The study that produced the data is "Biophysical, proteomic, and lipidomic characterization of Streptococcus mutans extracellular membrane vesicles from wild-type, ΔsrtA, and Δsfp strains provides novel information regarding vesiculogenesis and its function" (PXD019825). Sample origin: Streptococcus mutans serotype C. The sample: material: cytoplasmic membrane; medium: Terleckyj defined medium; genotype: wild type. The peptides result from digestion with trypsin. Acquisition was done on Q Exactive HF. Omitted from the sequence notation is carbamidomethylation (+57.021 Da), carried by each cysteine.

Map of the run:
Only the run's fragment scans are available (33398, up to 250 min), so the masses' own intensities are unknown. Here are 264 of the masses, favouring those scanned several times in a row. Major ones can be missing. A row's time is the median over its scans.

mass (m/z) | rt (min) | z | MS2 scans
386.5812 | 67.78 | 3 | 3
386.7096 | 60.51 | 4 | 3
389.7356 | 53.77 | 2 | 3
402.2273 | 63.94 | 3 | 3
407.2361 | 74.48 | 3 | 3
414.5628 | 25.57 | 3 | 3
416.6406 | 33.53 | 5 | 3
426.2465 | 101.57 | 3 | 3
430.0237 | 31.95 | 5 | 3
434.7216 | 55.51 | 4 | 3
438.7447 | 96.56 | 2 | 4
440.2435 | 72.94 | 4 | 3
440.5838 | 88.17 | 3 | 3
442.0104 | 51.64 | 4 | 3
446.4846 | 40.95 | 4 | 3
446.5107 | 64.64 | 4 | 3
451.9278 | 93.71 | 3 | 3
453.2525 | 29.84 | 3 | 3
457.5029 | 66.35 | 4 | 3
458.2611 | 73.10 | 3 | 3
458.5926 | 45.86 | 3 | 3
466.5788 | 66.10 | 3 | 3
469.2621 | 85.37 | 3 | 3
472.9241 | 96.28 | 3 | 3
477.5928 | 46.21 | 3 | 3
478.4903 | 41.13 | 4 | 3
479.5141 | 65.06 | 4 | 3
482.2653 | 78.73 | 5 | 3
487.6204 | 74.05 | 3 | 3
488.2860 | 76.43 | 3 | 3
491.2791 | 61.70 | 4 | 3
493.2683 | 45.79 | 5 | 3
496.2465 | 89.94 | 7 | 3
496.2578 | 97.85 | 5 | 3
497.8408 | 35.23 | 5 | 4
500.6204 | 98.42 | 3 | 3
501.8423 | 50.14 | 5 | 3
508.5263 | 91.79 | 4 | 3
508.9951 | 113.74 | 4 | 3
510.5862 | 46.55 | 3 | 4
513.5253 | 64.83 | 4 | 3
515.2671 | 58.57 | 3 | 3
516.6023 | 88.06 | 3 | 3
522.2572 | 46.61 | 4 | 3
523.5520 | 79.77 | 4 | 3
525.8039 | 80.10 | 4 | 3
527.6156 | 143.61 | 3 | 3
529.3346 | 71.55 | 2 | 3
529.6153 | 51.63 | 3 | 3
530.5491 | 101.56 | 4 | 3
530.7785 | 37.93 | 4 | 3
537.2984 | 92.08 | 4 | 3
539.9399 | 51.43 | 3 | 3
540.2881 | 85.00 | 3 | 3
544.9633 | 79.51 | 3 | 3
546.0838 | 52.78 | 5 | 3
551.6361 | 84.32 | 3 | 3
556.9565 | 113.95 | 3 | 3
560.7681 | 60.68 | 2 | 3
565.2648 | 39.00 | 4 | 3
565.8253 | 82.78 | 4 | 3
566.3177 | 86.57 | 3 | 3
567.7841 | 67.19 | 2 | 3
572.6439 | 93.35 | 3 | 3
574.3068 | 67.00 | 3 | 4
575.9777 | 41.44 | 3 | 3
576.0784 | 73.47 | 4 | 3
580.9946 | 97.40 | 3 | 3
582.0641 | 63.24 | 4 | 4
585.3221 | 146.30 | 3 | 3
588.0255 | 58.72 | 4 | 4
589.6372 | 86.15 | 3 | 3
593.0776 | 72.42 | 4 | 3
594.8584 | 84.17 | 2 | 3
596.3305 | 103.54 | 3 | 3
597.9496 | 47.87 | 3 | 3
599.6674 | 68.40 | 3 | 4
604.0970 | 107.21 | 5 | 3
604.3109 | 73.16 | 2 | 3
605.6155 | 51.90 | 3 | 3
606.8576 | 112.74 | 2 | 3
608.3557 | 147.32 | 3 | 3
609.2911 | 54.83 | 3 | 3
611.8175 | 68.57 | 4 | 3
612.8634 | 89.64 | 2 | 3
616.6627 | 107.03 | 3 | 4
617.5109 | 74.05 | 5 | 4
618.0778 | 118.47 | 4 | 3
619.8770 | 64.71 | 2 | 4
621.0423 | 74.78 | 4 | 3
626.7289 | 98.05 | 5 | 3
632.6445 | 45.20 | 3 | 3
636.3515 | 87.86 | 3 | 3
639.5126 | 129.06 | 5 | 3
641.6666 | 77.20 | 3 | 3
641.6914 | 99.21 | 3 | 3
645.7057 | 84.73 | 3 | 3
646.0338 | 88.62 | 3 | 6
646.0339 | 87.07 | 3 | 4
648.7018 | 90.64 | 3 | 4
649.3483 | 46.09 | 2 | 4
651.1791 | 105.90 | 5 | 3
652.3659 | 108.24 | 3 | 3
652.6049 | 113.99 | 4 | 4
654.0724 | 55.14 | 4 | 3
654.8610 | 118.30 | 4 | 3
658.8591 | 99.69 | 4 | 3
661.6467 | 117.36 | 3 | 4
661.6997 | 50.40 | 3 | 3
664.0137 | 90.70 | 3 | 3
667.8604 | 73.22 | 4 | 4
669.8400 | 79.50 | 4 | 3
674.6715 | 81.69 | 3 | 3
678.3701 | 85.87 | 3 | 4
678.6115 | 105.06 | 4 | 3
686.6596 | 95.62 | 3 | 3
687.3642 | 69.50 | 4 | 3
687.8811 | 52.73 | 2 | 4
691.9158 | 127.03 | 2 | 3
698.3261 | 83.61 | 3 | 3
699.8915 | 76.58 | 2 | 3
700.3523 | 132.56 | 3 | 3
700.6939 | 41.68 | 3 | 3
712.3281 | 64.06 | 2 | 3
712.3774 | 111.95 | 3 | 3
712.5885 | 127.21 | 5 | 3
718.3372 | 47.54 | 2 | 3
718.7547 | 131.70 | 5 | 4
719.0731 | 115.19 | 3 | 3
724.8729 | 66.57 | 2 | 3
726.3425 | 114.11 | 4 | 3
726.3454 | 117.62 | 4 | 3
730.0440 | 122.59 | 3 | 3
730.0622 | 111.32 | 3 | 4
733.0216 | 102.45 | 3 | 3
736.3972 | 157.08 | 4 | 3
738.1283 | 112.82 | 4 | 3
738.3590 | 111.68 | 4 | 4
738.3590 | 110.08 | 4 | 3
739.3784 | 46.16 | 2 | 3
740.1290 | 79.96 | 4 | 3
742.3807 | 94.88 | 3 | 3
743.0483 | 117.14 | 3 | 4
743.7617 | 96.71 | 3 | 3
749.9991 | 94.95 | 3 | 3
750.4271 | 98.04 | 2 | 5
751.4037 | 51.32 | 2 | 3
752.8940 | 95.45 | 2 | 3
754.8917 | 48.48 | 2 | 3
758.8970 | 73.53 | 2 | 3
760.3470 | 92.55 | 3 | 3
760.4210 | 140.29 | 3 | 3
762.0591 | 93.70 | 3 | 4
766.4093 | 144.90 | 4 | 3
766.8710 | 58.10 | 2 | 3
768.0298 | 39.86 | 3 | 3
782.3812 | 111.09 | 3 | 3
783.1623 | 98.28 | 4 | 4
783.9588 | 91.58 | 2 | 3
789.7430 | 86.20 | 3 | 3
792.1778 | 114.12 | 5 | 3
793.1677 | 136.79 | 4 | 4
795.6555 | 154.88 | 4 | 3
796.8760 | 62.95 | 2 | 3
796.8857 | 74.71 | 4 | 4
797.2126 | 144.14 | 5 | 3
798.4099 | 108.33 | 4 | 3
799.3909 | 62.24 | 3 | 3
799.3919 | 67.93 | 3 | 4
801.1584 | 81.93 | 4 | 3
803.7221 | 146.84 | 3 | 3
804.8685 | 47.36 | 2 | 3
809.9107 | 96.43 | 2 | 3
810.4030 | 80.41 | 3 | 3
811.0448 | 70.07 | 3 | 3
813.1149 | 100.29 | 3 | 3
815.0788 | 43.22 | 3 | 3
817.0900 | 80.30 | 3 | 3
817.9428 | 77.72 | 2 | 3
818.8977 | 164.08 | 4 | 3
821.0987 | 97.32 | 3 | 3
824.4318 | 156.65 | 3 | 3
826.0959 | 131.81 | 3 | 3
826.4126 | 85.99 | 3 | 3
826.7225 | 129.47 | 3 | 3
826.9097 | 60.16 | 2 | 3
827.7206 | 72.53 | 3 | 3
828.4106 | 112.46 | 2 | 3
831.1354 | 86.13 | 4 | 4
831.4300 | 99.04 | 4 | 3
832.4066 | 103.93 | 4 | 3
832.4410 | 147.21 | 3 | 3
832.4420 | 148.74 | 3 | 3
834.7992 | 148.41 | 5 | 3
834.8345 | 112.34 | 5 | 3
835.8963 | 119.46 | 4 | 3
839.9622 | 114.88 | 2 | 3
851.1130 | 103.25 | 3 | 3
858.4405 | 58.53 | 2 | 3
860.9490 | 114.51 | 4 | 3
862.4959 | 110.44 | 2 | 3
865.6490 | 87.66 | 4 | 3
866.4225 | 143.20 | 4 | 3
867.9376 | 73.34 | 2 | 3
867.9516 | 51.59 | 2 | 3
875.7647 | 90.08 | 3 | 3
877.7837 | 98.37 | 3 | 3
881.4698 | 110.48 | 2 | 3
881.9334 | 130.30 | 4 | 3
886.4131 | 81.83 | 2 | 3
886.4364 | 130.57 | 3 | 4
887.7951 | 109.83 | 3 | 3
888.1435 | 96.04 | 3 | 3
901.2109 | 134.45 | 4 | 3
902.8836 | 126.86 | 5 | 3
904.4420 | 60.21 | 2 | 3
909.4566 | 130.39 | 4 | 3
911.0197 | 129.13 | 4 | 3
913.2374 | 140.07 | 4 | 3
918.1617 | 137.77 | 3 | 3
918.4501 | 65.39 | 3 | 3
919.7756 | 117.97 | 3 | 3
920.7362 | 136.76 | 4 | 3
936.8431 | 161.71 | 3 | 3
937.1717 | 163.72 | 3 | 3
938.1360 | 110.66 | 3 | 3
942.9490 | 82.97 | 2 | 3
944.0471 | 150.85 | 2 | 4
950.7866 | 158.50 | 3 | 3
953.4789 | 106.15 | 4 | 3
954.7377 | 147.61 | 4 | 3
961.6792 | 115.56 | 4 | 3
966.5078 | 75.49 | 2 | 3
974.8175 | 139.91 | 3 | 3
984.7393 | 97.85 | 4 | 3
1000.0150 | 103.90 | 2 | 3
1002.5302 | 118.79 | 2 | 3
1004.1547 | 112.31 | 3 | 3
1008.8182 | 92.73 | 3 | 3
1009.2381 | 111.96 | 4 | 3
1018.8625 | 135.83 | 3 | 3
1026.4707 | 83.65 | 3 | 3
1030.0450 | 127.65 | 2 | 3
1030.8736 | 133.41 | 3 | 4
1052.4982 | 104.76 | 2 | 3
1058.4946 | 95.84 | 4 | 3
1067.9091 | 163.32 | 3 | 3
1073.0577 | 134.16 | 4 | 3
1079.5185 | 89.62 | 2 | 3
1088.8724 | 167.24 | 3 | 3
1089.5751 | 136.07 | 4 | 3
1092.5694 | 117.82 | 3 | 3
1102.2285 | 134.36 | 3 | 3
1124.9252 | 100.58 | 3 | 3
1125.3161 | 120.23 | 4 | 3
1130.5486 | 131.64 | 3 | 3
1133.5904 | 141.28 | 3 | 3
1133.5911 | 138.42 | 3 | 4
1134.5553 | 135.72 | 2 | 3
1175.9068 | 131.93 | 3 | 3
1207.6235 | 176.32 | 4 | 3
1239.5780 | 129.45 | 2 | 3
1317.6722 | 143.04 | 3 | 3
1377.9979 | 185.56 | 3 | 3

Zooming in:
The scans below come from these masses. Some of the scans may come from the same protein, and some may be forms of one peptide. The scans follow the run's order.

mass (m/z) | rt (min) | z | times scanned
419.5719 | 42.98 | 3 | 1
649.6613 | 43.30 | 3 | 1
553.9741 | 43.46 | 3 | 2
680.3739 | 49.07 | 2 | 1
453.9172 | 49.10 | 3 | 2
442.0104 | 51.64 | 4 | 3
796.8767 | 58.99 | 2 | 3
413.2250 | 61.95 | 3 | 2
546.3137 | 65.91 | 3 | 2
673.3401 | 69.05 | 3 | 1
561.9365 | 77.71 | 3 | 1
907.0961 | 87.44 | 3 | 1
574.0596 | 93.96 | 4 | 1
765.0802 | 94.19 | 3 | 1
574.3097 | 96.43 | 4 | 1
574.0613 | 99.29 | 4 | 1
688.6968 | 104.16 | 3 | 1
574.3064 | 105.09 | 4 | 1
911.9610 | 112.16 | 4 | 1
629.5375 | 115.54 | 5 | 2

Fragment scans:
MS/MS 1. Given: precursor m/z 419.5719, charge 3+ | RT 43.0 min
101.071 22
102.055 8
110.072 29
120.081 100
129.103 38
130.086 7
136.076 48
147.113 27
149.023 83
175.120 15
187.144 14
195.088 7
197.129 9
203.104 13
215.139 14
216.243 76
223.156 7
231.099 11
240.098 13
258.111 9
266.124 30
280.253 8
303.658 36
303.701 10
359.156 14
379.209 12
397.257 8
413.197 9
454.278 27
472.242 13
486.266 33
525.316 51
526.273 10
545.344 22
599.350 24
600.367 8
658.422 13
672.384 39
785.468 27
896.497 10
Likeliest peptide: ITEQLFAGHIK, probability 99%
Protein: Tyrosine--tRNA ligase (tyrS, Q8DS44)
Peak annotations:
101.07: imm(Q)
102.06: imm(E)
110.07: imm(H)
120.08: imm(F)
129.10: y1-H2O
130.09: y1-NH3
147.11: y1
187.14: a2
197.13: b2-H2O
215.14: b2
266.12: int. AGH
359.16: int. TEQ
379.21: int. AGHI
397.26: y3
413.20: int. FAGH
454.28: y4
472.24: b4
525.32: y5
672.38: y6
785.47: y7
896.50: y8-NH3

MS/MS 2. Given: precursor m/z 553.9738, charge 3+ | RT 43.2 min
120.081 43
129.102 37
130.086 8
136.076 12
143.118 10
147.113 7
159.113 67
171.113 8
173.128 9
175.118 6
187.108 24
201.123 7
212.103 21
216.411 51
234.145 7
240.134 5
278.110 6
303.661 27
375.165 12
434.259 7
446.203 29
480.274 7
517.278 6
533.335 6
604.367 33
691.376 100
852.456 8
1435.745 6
Likeliest peptide: ELKQGLSNVPNYAVK, probability 90%
Protein: Tyrosine--tRNA ligase (tyrS, Q8DS44)
Peak annotations:
129.10: y1-H2O
130.09: y1-NH3
136.08: imm(Y)
147.11: y1
159.11: y3^2
375.17: int. PNY
446.20: int. PNYA
480.27: y4
691.38: y6
852.46: b8-H2O

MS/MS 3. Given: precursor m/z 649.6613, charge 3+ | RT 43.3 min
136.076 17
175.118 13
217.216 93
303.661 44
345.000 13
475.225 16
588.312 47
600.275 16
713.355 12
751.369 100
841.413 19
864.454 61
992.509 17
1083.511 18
Likeliest peptide: QAREDLQNGAIYINGER, probability 99%
Protein: Tyrosine--tRNA ligase (tyrS, Q8DS44)
Peak annotations:
136.08: imm(Y)
175.12: y1
475.23: y4
588.31: y5
600.28: b5
713.36: b6
751.37: y6
841.41: b7
864.45: y7
992.51: y9
1083.51: b10

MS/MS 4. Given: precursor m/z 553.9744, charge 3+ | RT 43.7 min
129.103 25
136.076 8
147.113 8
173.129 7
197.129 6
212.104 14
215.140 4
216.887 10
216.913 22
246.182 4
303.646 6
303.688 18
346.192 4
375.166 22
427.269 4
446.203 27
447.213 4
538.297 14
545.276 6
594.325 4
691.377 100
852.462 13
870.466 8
Likeliest peptide: ELKQGLSNVPNYAVK, probability 90%
Protein: Tyrosine--tRNA ligase (tyrS, Q8DS44)
Peak annotations:
129.10: y1-H2O
136.08: imm(Y)
147.11: y1
197.13: int. VP
212.10: int. PN
215.14: a2
246.18: y2
346.19: y6^2
375.17: int. PNY
427.27: int. LKQG
446.20: int. PNYA
538.30: b5-H2O
594.33: y5
691.38: y6
852.46: b8-H2O
870.47: b8

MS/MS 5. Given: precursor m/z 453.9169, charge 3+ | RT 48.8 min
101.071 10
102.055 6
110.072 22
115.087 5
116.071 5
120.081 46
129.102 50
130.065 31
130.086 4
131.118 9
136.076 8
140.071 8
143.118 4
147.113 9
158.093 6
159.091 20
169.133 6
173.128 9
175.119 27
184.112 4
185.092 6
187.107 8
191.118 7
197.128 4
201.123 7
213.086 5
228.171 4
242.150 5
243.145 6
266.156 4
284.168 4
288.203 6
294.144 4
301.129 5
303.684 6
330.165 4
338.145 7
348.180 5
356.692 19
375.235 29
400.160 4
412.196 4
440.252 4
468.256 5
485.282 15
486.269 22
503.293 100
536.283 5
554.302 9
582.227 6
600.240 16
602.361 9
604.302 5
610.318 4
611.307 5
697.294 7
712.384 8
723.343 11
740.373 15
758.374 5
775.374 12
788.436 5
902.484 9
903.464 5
Likeliest peptide: ETVKNWVQSIR, probability 98%
Protein: Tyrosine--tRNA ligase (tyrS, Q8DS44)
Peak annotations:
101.07: imm(Q)
102.06: a1
158.09: y1-NH3
159.09: imm(W)
173.13: int. TV-CO
175.12: y1
201.12: int. TV
213.09: b2-H2O
228.17: int. VK
243.15: y4-H2O^2
288.20: y2
301.13: int. NW
330.17: b3
375.24: y3
440.25: b4-H2O
485.28: y4-H2O
486.27: y4-NH3
503.29: y4
602.36: y5
740.37: b6-H2O
788.44: y6
902.48: y7

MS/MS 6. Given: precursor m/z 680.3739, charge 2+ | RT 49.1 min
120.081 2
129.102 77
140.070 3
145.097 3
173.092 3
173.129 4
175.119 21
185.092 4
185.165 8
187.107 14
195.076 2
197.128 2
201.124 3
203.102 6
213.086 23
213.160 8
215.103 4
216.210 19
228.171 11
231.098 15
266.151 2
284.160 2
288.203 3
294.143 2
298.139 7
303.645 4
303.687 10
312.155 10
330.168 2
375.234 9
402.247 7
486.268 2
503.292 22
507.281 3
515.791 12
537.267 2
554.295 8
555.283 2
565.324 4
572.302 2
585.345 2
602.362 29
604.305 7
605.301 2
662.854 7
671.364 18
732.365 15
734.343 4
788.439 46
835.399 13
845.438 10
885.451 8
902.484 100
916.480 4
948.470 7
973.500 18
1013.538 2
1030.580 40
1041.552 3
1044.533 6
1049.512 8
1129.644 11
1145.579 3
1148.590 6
Same neutral mass as scan 5, in a different charge state and at about the same time. Recurring here: scan 5's b3, y1, y2, y3, y4, y5, y6 and y7.
Likeliest peptide: ETVKNWVQSIR, probability 99%
Protein: Tyrosine--tRNA ligase (tyrS, Q8DS44)
Peak annotations:
173.13: int. TV-CO
175.12: y1
201.12: int. TV
203.10: a2
213.09: b2-H2O
228.17: int. VK
231.10: b2
288.20: y2
312.16: b3-H2O
330.17: b3
375.23: y3
486.27: y4-NH3
503.29: y4
507.28: y8-NH3^2
515.79: y8^2
554.30: b5-H2O
565.32: y9^2
572.30: b5
602.36: y5
671.36: prec-H2O^2
788.44: y6
885.45: y7-NH3
902.48: y7
1030.58: y8
1129.64: y9
Likely interfering peptide: LVVTITESGNTAR (2+), giving b2 213.16, y6 605.30, y7 734.34, y9 948.47, y11 1148.59

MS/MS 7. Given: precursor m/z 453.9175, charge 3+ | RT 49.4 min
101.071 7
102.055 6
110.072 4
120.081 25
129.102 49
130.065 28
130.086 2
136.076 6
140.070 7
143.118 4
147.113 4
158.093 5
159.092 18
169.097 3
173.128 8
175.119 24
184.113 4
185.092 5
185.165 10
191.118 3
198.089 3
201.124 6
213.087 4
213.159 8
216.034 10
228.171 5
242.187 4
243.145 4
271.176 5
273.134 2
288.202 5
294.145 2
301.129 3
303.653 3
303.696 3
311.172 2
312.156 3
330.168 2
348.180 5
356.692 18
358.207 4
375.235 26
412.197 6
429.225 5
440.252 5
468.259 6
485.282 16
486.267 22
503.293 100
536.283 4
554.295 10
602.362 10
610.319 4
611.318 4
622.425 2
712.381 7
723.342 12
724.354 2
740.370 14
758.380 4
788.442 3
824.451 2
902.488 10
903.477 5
The same precursor as scan 5. The peaks in common include that scan's b3, y1, y2, y3, y4, y5, y6 and y7.
Likeliest peptide: ETVKNWVQSIR, probability 99%
Protein: Tyrosine--tRNA ligase (tyrS, Q8DS44)
Peak annotations:
101.07: imm(Q)
102.06: a1
158.09: y1-NH3
159.09: imm(W)
173.13: int. TV-CO
175.12: y1
201.12: int. TV
213.09: b2-H2O
228.17: int. VK
243.15: y4-H2O^2
271.18: y2-NH3
273.13: int. NW-CO
288.20: y2
301.13: int. NW
312.16: b3-H2O
330.17: b3
358.21: y3-NH3
375.24: y3
429.23: b7^2
440.25: b4-H2O
485.28: y4-H2O
486.27: y4-NH3
503.29: y4
554.30: b5-H2O
602.36: y5
740.37: b6-H2O
758.38: b6
788.44: y6
902.49: y7

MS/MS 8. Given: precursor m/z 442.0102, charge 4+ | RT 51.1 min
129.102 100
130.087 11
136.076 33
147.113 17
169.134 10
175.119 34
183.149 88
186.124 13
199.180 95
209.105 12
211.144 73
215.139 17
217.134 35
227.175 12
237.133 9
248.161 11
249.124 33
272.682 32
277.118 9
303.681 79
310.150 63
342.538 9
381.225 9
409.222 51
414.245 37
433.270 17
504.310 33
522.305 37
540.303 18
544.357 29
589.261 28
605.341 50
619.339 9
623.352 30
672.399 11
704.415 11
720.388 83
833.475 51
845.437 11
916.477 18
Likeliest peptide: TAHVITVPLITDATGKK, probability 99%
Protein: Tyrosine--tRNA ligase (tyrS, Q8DS44)
Peak annotations:
129.10: y1-H2O
130.09: y1-NH3
147.11: y1
310.15: b3
381.23: a4
409.22: b4
433.27: y4
504.31: y5
522.31: b5
540.30: b16^3
605.34: b6-H2O
619.34: y6
623.35: b6
704.42: b7-H2O
720.39: y7
833.48: y8

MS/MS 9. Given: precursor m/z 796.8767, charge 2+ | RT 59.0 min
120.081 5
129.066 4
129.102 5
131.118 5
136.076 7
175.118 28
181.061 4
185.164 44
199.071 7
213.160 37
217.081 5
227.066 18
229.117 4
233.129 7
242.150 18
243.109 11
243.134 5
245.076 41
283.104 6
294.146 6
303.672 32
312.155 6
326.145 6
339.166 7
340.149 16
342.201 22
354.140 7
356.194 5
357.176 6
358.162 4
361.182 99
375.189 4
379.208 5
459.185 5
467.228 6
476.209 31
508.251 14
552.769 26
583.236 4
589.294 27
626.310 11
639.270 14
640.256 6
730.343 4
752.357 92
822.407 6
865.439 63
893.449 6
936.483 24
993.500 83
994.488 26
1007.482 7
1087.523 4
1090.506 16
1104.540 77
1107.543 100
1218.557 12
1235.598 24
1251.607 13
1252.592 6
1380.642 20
Likeliest peptide: EDLQNGAIYIN[Deamidated]GER, probability 99%
Protein: Tyrosine--tRNA ligase (tyrS, Q8DS44)
Peak annotations:
129.07: int. GA
136.08: imm(Y)
175.12: y1
217.08: a2
227.07: b2-H2O
229.12: int. DL
242.15: int. LQ
243.11: int. QN
245.08: b2
340.15: b3-H2O
356.19: int. LQN
357.18: int. DLQ
358.16: b3
361.18: y3
459.19: y4-NH3
476.21: y4
583.24: b5-NH3
589.29: y5
639.27: b6-H2O
640.26: b6-NH3
752.36: y6
865.44: y7
936.48: y8
993.50: y9
1090.51: y10-NH3
1107.54: y10
1235.60: y11

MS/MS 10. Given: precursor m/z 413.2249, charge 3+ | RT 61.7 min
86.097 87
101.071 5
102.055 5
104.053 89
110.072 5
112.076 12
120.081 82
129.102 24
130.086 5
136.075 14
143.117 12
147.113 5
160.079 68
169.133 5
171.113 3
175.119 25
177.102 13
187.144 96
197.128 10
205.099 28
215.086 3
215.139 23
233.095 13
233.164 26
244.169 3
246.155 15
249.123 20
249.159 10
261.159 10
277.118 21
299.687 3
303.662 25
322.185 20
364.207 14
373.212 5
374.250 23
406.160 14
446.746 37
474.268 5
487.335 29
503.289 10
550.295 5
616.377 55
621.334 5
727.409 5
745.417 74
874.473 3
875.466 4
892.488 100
Likeliest peptide: MTIFEELKAR, probability 99%
Protein: Tyrosine--tRNA ligase (tyrS, Q8DS44)
Peak annotations:
86.10: imm(L/I)
102.06: imm(E)
104.05: imm(M)
120.08: imm(F)
175.12: y1
187.14: int. TI-CO
197.13: int. TI-H2O
205.10: a2
215.09: b2-H2O
215.14: int. TI
233.10: b2
233.16: int. IF-CO
244.17: y4^2
246.16: y2
249.12: int. FE-CO
261.16: int. IF
277.12: int. FE
299.69: y5-H2O^2
364.21: y6-H2O^2
373.21: y6^2
374.25: y3
406.16: int. FEE
446.75: y7^2
487.34: y4
503.29: y8^2
616.38: y5
727.41: y6-H2O
745.42: y6
874.47: y7-H2O
875.47: y7-NH3
892.49: y7

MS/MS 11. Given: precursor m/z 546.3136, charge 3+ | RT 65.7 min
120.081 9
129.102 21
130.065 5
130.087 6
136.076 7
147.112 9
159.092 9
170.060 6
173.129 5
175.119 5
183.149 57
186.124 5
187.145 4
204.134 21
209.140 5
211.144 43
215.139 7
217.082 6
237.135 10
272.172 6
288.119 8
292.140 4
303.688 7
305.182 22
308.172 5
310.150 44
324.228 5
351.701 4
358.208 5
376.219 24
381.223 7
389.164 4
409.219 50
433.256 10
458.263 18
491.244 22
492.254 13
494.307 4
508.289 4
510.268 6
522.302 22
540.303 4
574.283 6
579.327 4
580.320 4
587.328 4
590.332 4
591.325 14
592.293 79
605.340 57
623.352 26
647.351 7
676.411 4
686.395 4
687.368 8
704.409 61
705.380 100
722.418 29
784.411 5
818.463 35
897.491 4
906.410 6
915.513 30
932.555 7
Relative to scan 8, this peptide measures about 128.09 Da lighter. Recurring here: scan 8's b3, b4, b5, b6 and y1. Moved by the same mass: that scan's y4 to 305.18 (y3 here), y5 to 376.22 (y4 here), y6 to 491.24 (y5 here), y7 to 592.29 (y6 here), y8 to 705.38 (y7 here).
Likeliest peptide: TAHVITVPLITDATGK, probability 99%
Protein: Tyrosine--tRNA ligase (tyrS, Q8DS44)
Peak annotations:
129.10: y1-H2O
130.09: y1-NH3
147.11: y1
183.15: int. PL-CO
186.12: y2-H2O
187.15: int. IT-CO
204.13: y2
209.14: int. HV-CO
211.14: int. PL
215.14: int. IT
217.08: int. TD
237.14: int. HV
288.12: int. TDA
292.14: b3-H2O
305.18: y3
308.17: int. AHV
310.15: b3
324.23: int. PLI
358.21: y4-H2O
376.22: y4
381.22: a4
389.16: int. TDAT
409.22: b4
458.26: y9^2
491.24: y5
494.31: a5
522.30: b5
540.30: int. PLITD
574.28: y6-H2O
592.29: y6
605.34: b6-H2O
623.35: b6
687.37: y7-H2O
704.41: b7-H2O
705.38: y7
722.42: b7
818.46: y8
915.51: y9
932.56: b9

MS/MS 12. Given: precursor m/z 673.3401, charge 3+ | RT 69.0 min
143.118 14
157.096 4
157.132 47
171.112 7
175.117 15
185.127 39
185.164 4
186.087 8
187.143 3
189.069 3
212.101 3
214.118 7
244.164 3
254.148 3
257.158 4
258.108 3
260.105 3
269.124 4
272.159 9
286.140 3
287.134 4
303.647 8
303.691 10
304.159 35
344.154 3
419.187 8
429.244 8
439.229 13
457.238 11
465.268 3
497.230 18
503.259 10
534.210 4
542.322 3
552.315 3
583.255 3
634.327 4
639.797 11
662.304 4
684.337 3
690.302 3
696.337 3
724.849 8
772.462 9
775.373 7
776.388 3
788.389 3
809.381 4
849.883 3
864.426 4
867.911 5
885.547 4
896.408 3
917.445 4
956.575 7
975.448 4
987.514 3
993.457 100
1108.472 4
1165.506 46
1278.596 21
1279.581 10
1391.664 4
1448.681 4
Likeliest peptide: ALVGGATGLIGDPSFKDDER, probability 99%
Protein: Tyrosine--tRNA ligase (tyrS, Q8DS44)
Peak annotations:
143.12: int. GL-CO
157.10: int. VG
157.13: a2
171.11: int. GL
175.12: y1
185.13: b2
186.09: int. GGA
214.12: int. VGG
254.15: int. TGL-H2O
272.16: int. TGL
286.14: int. IGD
287.13: y2-NH3
304.16: y2
419.19: y3
497.23: y8^2
534.21: y4
552.32: b7-H2O
583.26: y10^2
639.80: y11^2
662.30: y5
690.30: int. PSFKDD
696.34: y12^2
724.85: y13^2
775.37: y14^2
809.38: y6
867.91: y17^2
896.41: y7
917.45: y18^2
975.45: y8-H2O
993.46: y8
1108.47: y9
1165.51: y10
1278.60: y11
1391.66: y12
1448.68: y13

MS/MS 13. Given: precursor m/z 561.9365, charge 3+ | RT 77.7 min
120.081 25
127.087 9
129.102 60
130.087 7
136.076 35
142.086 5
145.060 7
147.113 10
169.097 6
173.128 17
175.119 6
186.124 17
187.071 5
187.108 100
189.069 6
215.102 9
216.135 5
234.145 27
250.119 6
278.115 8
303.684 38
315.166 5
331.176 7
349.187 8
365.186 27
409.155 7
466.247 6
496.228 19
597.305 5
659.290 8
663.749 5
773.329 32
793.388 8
Likeliest peptide: DVGKYFTVNYMMSK via the M+1 peak, probability 99%
Protein: Tyrosine--tRNA ligase (tyrS, Q8DS44)
Peak annotations:
120.08: imm(F)
129.10: y1-H2O
130.09: y1-NH3
136.08: imm(Y)
147.11: y1
186.12: int. GK
187.11: a2
215.10: b2
216.14: y2-H2O
234.15: y2
250.12: int. NY-CO
278.12: int. NY
315.17: int. TVN
349.19: int. GKY
365.19: y3
409.16: int. NYM
496.23: y4
659.29: y5
773.33: y6
793.39: b7-H2O

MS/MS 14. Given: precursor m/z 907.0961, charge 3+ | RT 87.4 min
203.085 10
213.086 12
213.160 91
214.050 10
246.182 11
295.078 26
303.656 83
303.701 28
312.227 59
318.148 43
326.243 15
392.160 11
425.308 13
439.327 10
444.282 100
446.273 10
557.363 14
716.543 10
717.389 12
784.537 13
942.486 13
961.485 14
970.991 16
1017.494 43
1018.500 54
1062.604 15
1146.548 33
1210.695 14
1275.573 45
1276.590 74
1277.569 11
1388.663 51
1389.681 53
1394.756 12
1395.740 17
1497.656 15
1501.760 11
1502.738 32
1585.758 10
Likeliest peptide: unidentified

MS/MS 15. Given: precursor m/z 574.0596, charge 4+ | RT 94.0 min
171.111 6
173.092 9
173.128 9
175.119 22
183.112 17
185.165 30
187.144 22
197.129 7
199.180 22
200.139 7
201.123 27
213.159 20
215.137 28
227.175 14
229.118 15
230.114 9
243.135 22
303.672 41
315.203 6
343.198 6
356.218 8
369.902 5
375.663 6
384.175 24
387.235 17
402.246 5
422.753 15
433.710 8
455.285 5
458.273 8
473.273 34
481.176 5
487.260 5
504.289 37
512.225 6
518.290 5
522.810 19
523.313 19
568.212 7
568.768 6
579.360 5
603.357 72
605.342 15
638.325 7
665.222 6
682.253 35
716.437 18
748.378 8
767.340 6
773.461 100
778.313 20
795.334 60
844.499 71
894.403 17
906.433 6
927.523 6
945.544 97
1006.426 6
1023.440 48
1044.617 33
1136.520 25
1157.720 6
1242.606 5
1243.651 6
Likeliest peptide: SNDNHNIVELLVTAGIVNSKR, probability 99%
Protein: Tyrosine--tRNA ligase (tyrS, Q8DS44)
Peak annotations:
171.11: int. GI
173.09: int. TA
173.13: int. VT-CO
175.12: y1
183.11: int. VT-H2O
185.17: int. IV-CO
199.18: int. LL-CO
201.12: int. VT
213.16: int. IV
215.14: int. EL-CO
227.18: int. LL
229.12: int. VE
230.11: int. TAG
243.14: int. EL
343.20: int. TAGI
356.22: int. ELL
387.24: y7^2
422.75: y8^2
455.29: int. IVEL
473.27: y9^2
481.18: int. NDNH
487.26: y4-NH3
504.29: y4
512.23: b9^2
522.81: y10^2
523.31: y10^2+i
568.21: b5
568.77: b10^2
579.36: y11^2
603.36: y5
665.22: b6-NH3
682.25: b6
716.44: y6
767.34: a7
773.46: y7
778.31: b7-NH3
795.33: b7
844.50: y8
894.40: b8
927.52: y9-H2O
945.54: y9
1006.43: b9-NH3
1023.44: b9
1044.62: y10
1136.52: b10

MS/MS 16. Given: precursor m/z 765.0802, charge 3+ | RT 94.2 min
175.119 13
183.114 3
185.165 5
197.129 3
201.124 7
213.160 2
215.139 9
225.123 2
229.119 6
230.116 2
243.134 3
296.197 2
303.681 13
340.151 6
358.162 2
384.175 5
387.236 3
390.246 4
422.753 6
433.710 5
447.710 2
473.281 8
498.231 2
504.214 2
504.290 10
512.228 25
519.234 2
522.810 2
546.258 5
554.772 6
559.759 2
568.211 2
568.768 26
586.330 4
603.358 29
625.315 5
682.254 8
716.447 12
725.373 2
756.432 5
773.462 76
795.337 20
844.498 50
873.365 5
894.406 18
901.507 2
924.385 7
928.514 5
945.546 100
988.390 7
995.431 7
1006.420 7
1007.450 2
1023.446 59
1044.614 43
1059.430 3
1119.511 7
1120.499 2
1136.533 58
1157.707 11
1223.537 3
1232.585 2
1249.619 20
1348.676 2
Same neutral mass as scan 15, in a different charge state and at about the same time. Recurring here: that scan's y7, y7^2, y8, y8^2, y9, y9^2, y10 and y10^2.
Likeliest peptide: SNDNHNIVELLVTAGIVNSKR, probability 99%
Protein: Tyrosine--tRNA ligase (tyrS, Q8DS44)
Peak annotations:
175.12: y1
183.11: int. VT-H2O
185.17: int. IV-CO
201.12: int. VT
213.16: int. IV
215.14: int. EL-CO
225.12: int. EL-H2O
229.12: int. VE
243.13: int. EL
387.24: y7^2
390.25: y3
422.75: y8^2
447.71: b8^2
473.28: y9^2
504.29: y4
512.23: b9^2
522.81: y10^2
559.76: b10-H2O^2
568.21: b5
568.77: b10^2
586.33: y5-NH3
603.36: y5
625.32: b11^2
682.25: b6
716.45: y6
725.37: b13^2
756.43: y7-NH3
773.46: y7
795.34: b7
844.50: y8
894.41: b8
928.51: y9-NH3
945.55: y9
1006.42: b9-NH3
1023.45: b9
1044.61: y10
1119.51: b10-NH3
1136.53: b10
1157.71: y11
1232.59: b11-NH3
1249.62: b11
1348.68: b12

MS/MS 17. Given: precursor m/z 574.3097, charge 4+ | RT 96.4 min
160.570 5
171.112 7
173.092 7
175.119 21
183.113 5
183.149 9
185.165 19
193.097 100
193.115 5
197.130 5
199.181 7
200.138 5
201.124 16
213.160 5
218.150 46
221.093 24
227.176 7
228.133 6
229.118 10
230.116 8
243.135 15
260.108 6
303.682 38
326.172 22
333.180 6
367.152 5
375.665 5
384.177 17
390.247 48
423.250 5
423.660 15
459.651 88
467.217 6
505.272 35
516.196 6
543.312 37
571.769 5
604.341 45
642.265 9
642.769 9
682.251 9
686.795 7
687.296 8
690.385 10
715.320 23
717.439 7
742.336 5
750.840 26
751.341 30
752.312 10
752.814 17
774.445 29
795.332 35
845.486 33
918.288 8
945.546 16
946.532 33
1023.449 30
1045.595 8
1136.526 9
Compared with scan 16, this peptide measures about 0.99 Da heavier. Recurring here: that scan's b6, b7, b9, b10, y1 and y3. Moved by the same mass, divided by the ion's charge: scan 16's y4 to 505.27, y5 to 604.34, y7 to 774.45, y8 to 845.49, y8^2 to 423.25.
Likeliest peptide: SNDNHNIVELLVTAGIVN[Deamidated]SKR, probability 98%
Protein: Tyrosine--tRNA ligase (tyrS, Q8DS44)
Peak annotations:
175.12: y1
230.12: int. TAG
390.25: y3
423.25: y8^2
505.27: y4
604.34: y5
682.25: b6
774.45: y7
795.33: b7
845.49: y8
946.53: y9
1023.45: b9
1045.60: y10
1136.53: b10

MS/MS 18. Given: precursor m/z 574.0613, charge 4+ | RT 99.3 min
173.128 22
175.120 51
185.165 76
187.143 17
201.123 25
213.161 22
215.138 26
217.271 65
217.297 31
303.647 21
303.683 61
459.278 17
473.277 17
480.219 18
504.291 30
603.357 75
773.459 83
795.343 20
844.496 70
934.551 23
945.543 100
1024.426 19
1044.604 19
The same neutral mass as scan 16, in a different charge state, but 5 min later. Recurring here: scan 16's y1, y4, y5, y7, y8, y9, y9^2 and y10.
Likeliest peptide: SNDNHNIVELLVTAGIVNSKR, probability 90%
Protein: Tyrosine--tRNA ligase (tyrS, Q8DS44)
Peak annotations:
173.13: int. VT-CO
175.12: y1
185.17: int. IV-CO
201.12: int. VT
213.16: int. IV
473.28: y9^2
504.29: y4
603.36: y5
773.46: y7
795.34: b7
844.50: y8
945.54: y9
1044.60: y10

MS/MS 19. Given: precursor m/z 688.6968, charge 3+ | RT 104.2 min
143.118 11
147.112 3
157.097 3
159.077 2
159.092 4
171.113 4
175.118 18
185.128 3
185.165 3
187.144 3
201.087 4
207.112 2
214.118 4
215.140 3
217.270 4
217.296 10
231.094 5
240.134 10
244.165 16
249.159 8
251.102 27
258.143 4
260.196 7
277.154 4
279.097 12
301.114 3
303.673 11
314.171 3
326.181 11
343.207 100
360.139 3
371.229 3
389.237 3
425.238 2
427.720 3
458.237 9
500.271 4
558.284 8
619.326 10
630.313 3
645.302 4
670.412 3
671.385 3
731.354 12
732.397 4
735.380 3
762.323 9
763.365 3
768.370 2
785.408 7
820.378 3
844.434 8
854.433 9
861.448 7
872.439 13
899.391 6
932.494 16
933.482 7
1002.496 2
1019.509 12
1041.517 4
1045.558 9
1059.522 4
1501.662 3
Likeliest peptide: KTQAEINSFLAELTEEKL, probability 99%
Protein: Thioredoxin family protein (IGS65_008785, A0AAX1K1X4)
Peak annotations:
260.20: y2
314.17: int. AEI
360.14: int. TEE
371.23: y3-H2O
389.24: y3
427.72: b8-H2O^2
458.24: y8-NH3^2
500.27: y4-H2O
558.28: b5
619.33: y5
732.40: y6
785.41: b7
844.43: y7-NH3
854.43: b8-H2O
861.45: y7
872.44: b8
932.49: y8
1002.50: b9-NH3
1019.51: b9
1045.56: y9

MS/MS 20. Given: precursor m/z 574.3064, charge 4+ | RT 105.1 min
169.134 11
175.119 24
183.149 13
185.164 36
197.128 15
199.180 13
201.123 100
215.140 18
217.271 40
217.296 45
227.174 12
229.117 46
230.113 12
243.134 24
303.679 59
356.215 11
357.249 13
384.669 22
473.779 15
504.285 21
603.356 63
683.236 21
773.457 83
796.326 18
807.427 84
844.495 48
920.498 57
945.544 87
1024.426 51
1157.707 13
Likeliest peptide: SN[Deamidated]DNHNIVELLVTAGIVNSKR, probability 50% / SNDNHN[Deamidated]IVELLVTAGIVNSKR, probability 25% / SNDN[Deamidated]HNIVELLVTAGIVNSKR, probability 20%
Positional isomers that this scan does not fully resolve.
Protein: Tyrosine--tRNA ligase (tyrS, Q8DS44)
Peak annotations (top candidate):
175.12: y1
230.11: int. TAG
356.22: int. ELL
504.29: y4
603.36: y5
683.24: b6
773.46: y7
796.33: b7
844.50: y8
945.54: y9
1024.43: b9
1157.71: y11

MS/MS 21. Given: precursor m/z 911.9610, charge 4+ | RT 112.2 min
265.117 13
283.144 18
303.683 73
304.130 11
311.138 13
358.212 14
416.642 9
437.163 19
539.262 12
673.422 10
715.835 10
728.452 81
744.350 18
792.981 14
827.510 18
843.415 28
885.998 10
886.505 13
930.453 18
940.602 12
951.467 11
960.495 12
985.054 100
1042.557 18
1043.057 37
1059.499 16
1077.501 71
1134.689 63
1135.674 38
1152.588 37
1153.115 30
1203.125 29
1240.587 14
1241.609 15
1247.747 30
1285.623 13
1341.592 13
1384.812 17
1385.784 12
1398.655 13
Likeliest peptide: KSLDDGQVSFYTGYDPTADSLHLGHLVPILVMR, probability 90%
Protein: Tyrosine--tRNA ligase (tyrS, Q8DS44)
Peak annotations:
265.12: int. YT
283.14: int. FY-CO
311.14: int. FY
437.16: int. TGYD
539.26: b10^2
728.45: y6
744.35: b7
792.98: y14^2
827.51: y7
843.42: b8
886.00: y16^2
886.51: y16^2+i
930.45: b9
940.60: y8
985.05: y18^2
1042.56: y19^2
1043.06: y19^2+i
1059.50: b10-H2O
1077.50: b10
1134.69: y10
1203.13: y22^2
1240.59: b11
1247.75: y11
1384.81: y12
1398.66: b13

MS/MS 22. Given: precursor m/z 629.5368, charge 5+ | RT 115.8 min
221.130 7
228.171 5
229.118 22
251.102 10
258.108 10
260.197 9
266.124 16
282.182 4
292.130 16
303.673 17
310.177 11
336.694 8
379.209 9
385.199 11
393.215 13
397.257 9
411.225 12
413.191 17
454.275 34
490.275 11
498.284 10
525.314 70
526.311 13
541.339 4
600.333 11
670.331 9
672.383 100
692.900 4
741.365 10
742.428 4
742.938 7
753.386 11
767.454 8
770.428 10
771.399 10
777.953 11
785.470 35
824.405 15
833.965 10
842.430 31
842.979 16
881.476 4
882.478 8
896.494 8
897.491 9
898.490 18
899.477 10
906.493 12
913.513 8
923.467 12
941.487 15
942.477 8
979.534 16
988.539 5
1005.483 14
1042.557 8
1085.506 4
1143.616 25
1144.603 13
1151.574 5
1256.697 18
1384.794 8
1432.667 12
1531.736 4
Against scan 1, the neutral mass is about 1886.95 Da heavier. The peaks in common include that scan's y3, y4, y5, y6 and y7.
Likeliest peptide: EVVTFVHGQTAYQEAVKITEQLFAGHIK, probability 99%
Protein: Tyrosine--tRNA ligase (tyrS, Q8DS44)
Peak annotations:
228.17: int. VK
229.12: b2
258.11: int. QE
260.20: y2
266.12: int. AGH
292.13: int. YQ
310.18: b3-H2O
336.69: y6^2
379.21: int. AGHI
397.26: y3
411.23: b4-H2O
413.19: int. FAGH
454.28: y4
525.31: y5
672.38: y6
692.90: y12^2
742.43: y13^2
777.95: y14^2
785.47: y7
833.97: y15-NH3^2
896.49: y8-NH3
897.49: y16-H2O^2
906.49: y16^2
1042.56: y9
1143.62: y10
1151.57: b11-H2O
1256.70: y11
1384.79: y12

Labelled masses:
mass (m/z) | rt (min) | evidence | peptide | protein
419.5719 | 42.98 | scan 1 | ITEQLFAGHIK | tyrS
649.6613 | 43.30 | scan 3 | QAREDLQNGAIYINGER | tyrS
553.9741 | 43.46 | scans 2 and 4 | ELKQGLSNVPNYAVK | tyrS
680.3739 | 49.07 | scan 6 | ETVKNWVQSIR | tyrS
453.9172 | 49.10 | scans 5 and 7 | ETVKNWVQSIR | tyrS
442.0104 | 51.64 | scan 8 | TAHVITVPLITDATGKK | tyrS
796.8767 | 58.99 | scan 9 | EDLQNGAIYIN[Deamidated]GER | tyrS
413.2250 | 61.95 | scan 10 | MTIFEELKAR | tyrS
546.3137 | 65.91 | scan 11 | TAHVITVPLITDATGK | tyrS
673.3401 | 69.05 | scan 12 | ALVGGATGLIGDPSFKDDER | tyrS
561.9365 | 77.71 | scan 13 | DVGKYFTVNYMMSK via the M+1 peak | tyrS
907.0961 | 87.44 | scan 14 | unknown | -
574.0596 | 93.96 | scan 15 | SNDNHNIVELLVTAGIVNSKR | tyrS
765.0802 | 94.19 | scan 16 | SNDNHNIVELLVTAGIVNSKR | tyrS
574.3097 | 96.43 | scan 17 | SNDNHNIVELLVTAGIVN[Deamidated]SKR | tyrS
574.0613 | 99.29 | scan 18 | SNDNHNIVELLVTAGIVNSKR | tyrS
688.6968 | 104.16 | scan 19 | KTQAEINSFLAELTEEKL | Thioredoxin family protein (A0AAX1K1X4)
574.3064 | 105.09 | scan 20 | SN[Deamidated]DNHNIVELLVTAGIVNSKR (site uncertain) | tyrS
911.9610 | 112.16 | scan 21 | KSLDDGQVSFYTGYDPTADSLHLGHLVPILVMR | tyrS
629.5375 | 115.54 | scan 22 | EVVTFVHGQTAYQEAVKITEQLFAGHIK | tyrS

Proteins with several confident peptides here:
- Scans 1, 2, 3, 4, 5, 6, 7, 8, 9, 10, 11, 12, 13, 15, 16, 17, 18, 20, 21 and 22: 13 peptides of Tyrosine--tRNA ligase (tyrS, Q8DS44). These scans cover residues 1-10, 24-56, 67-86, 92-102, 138-151, 213-229, 300-327 and 333-385 of its 418 residues.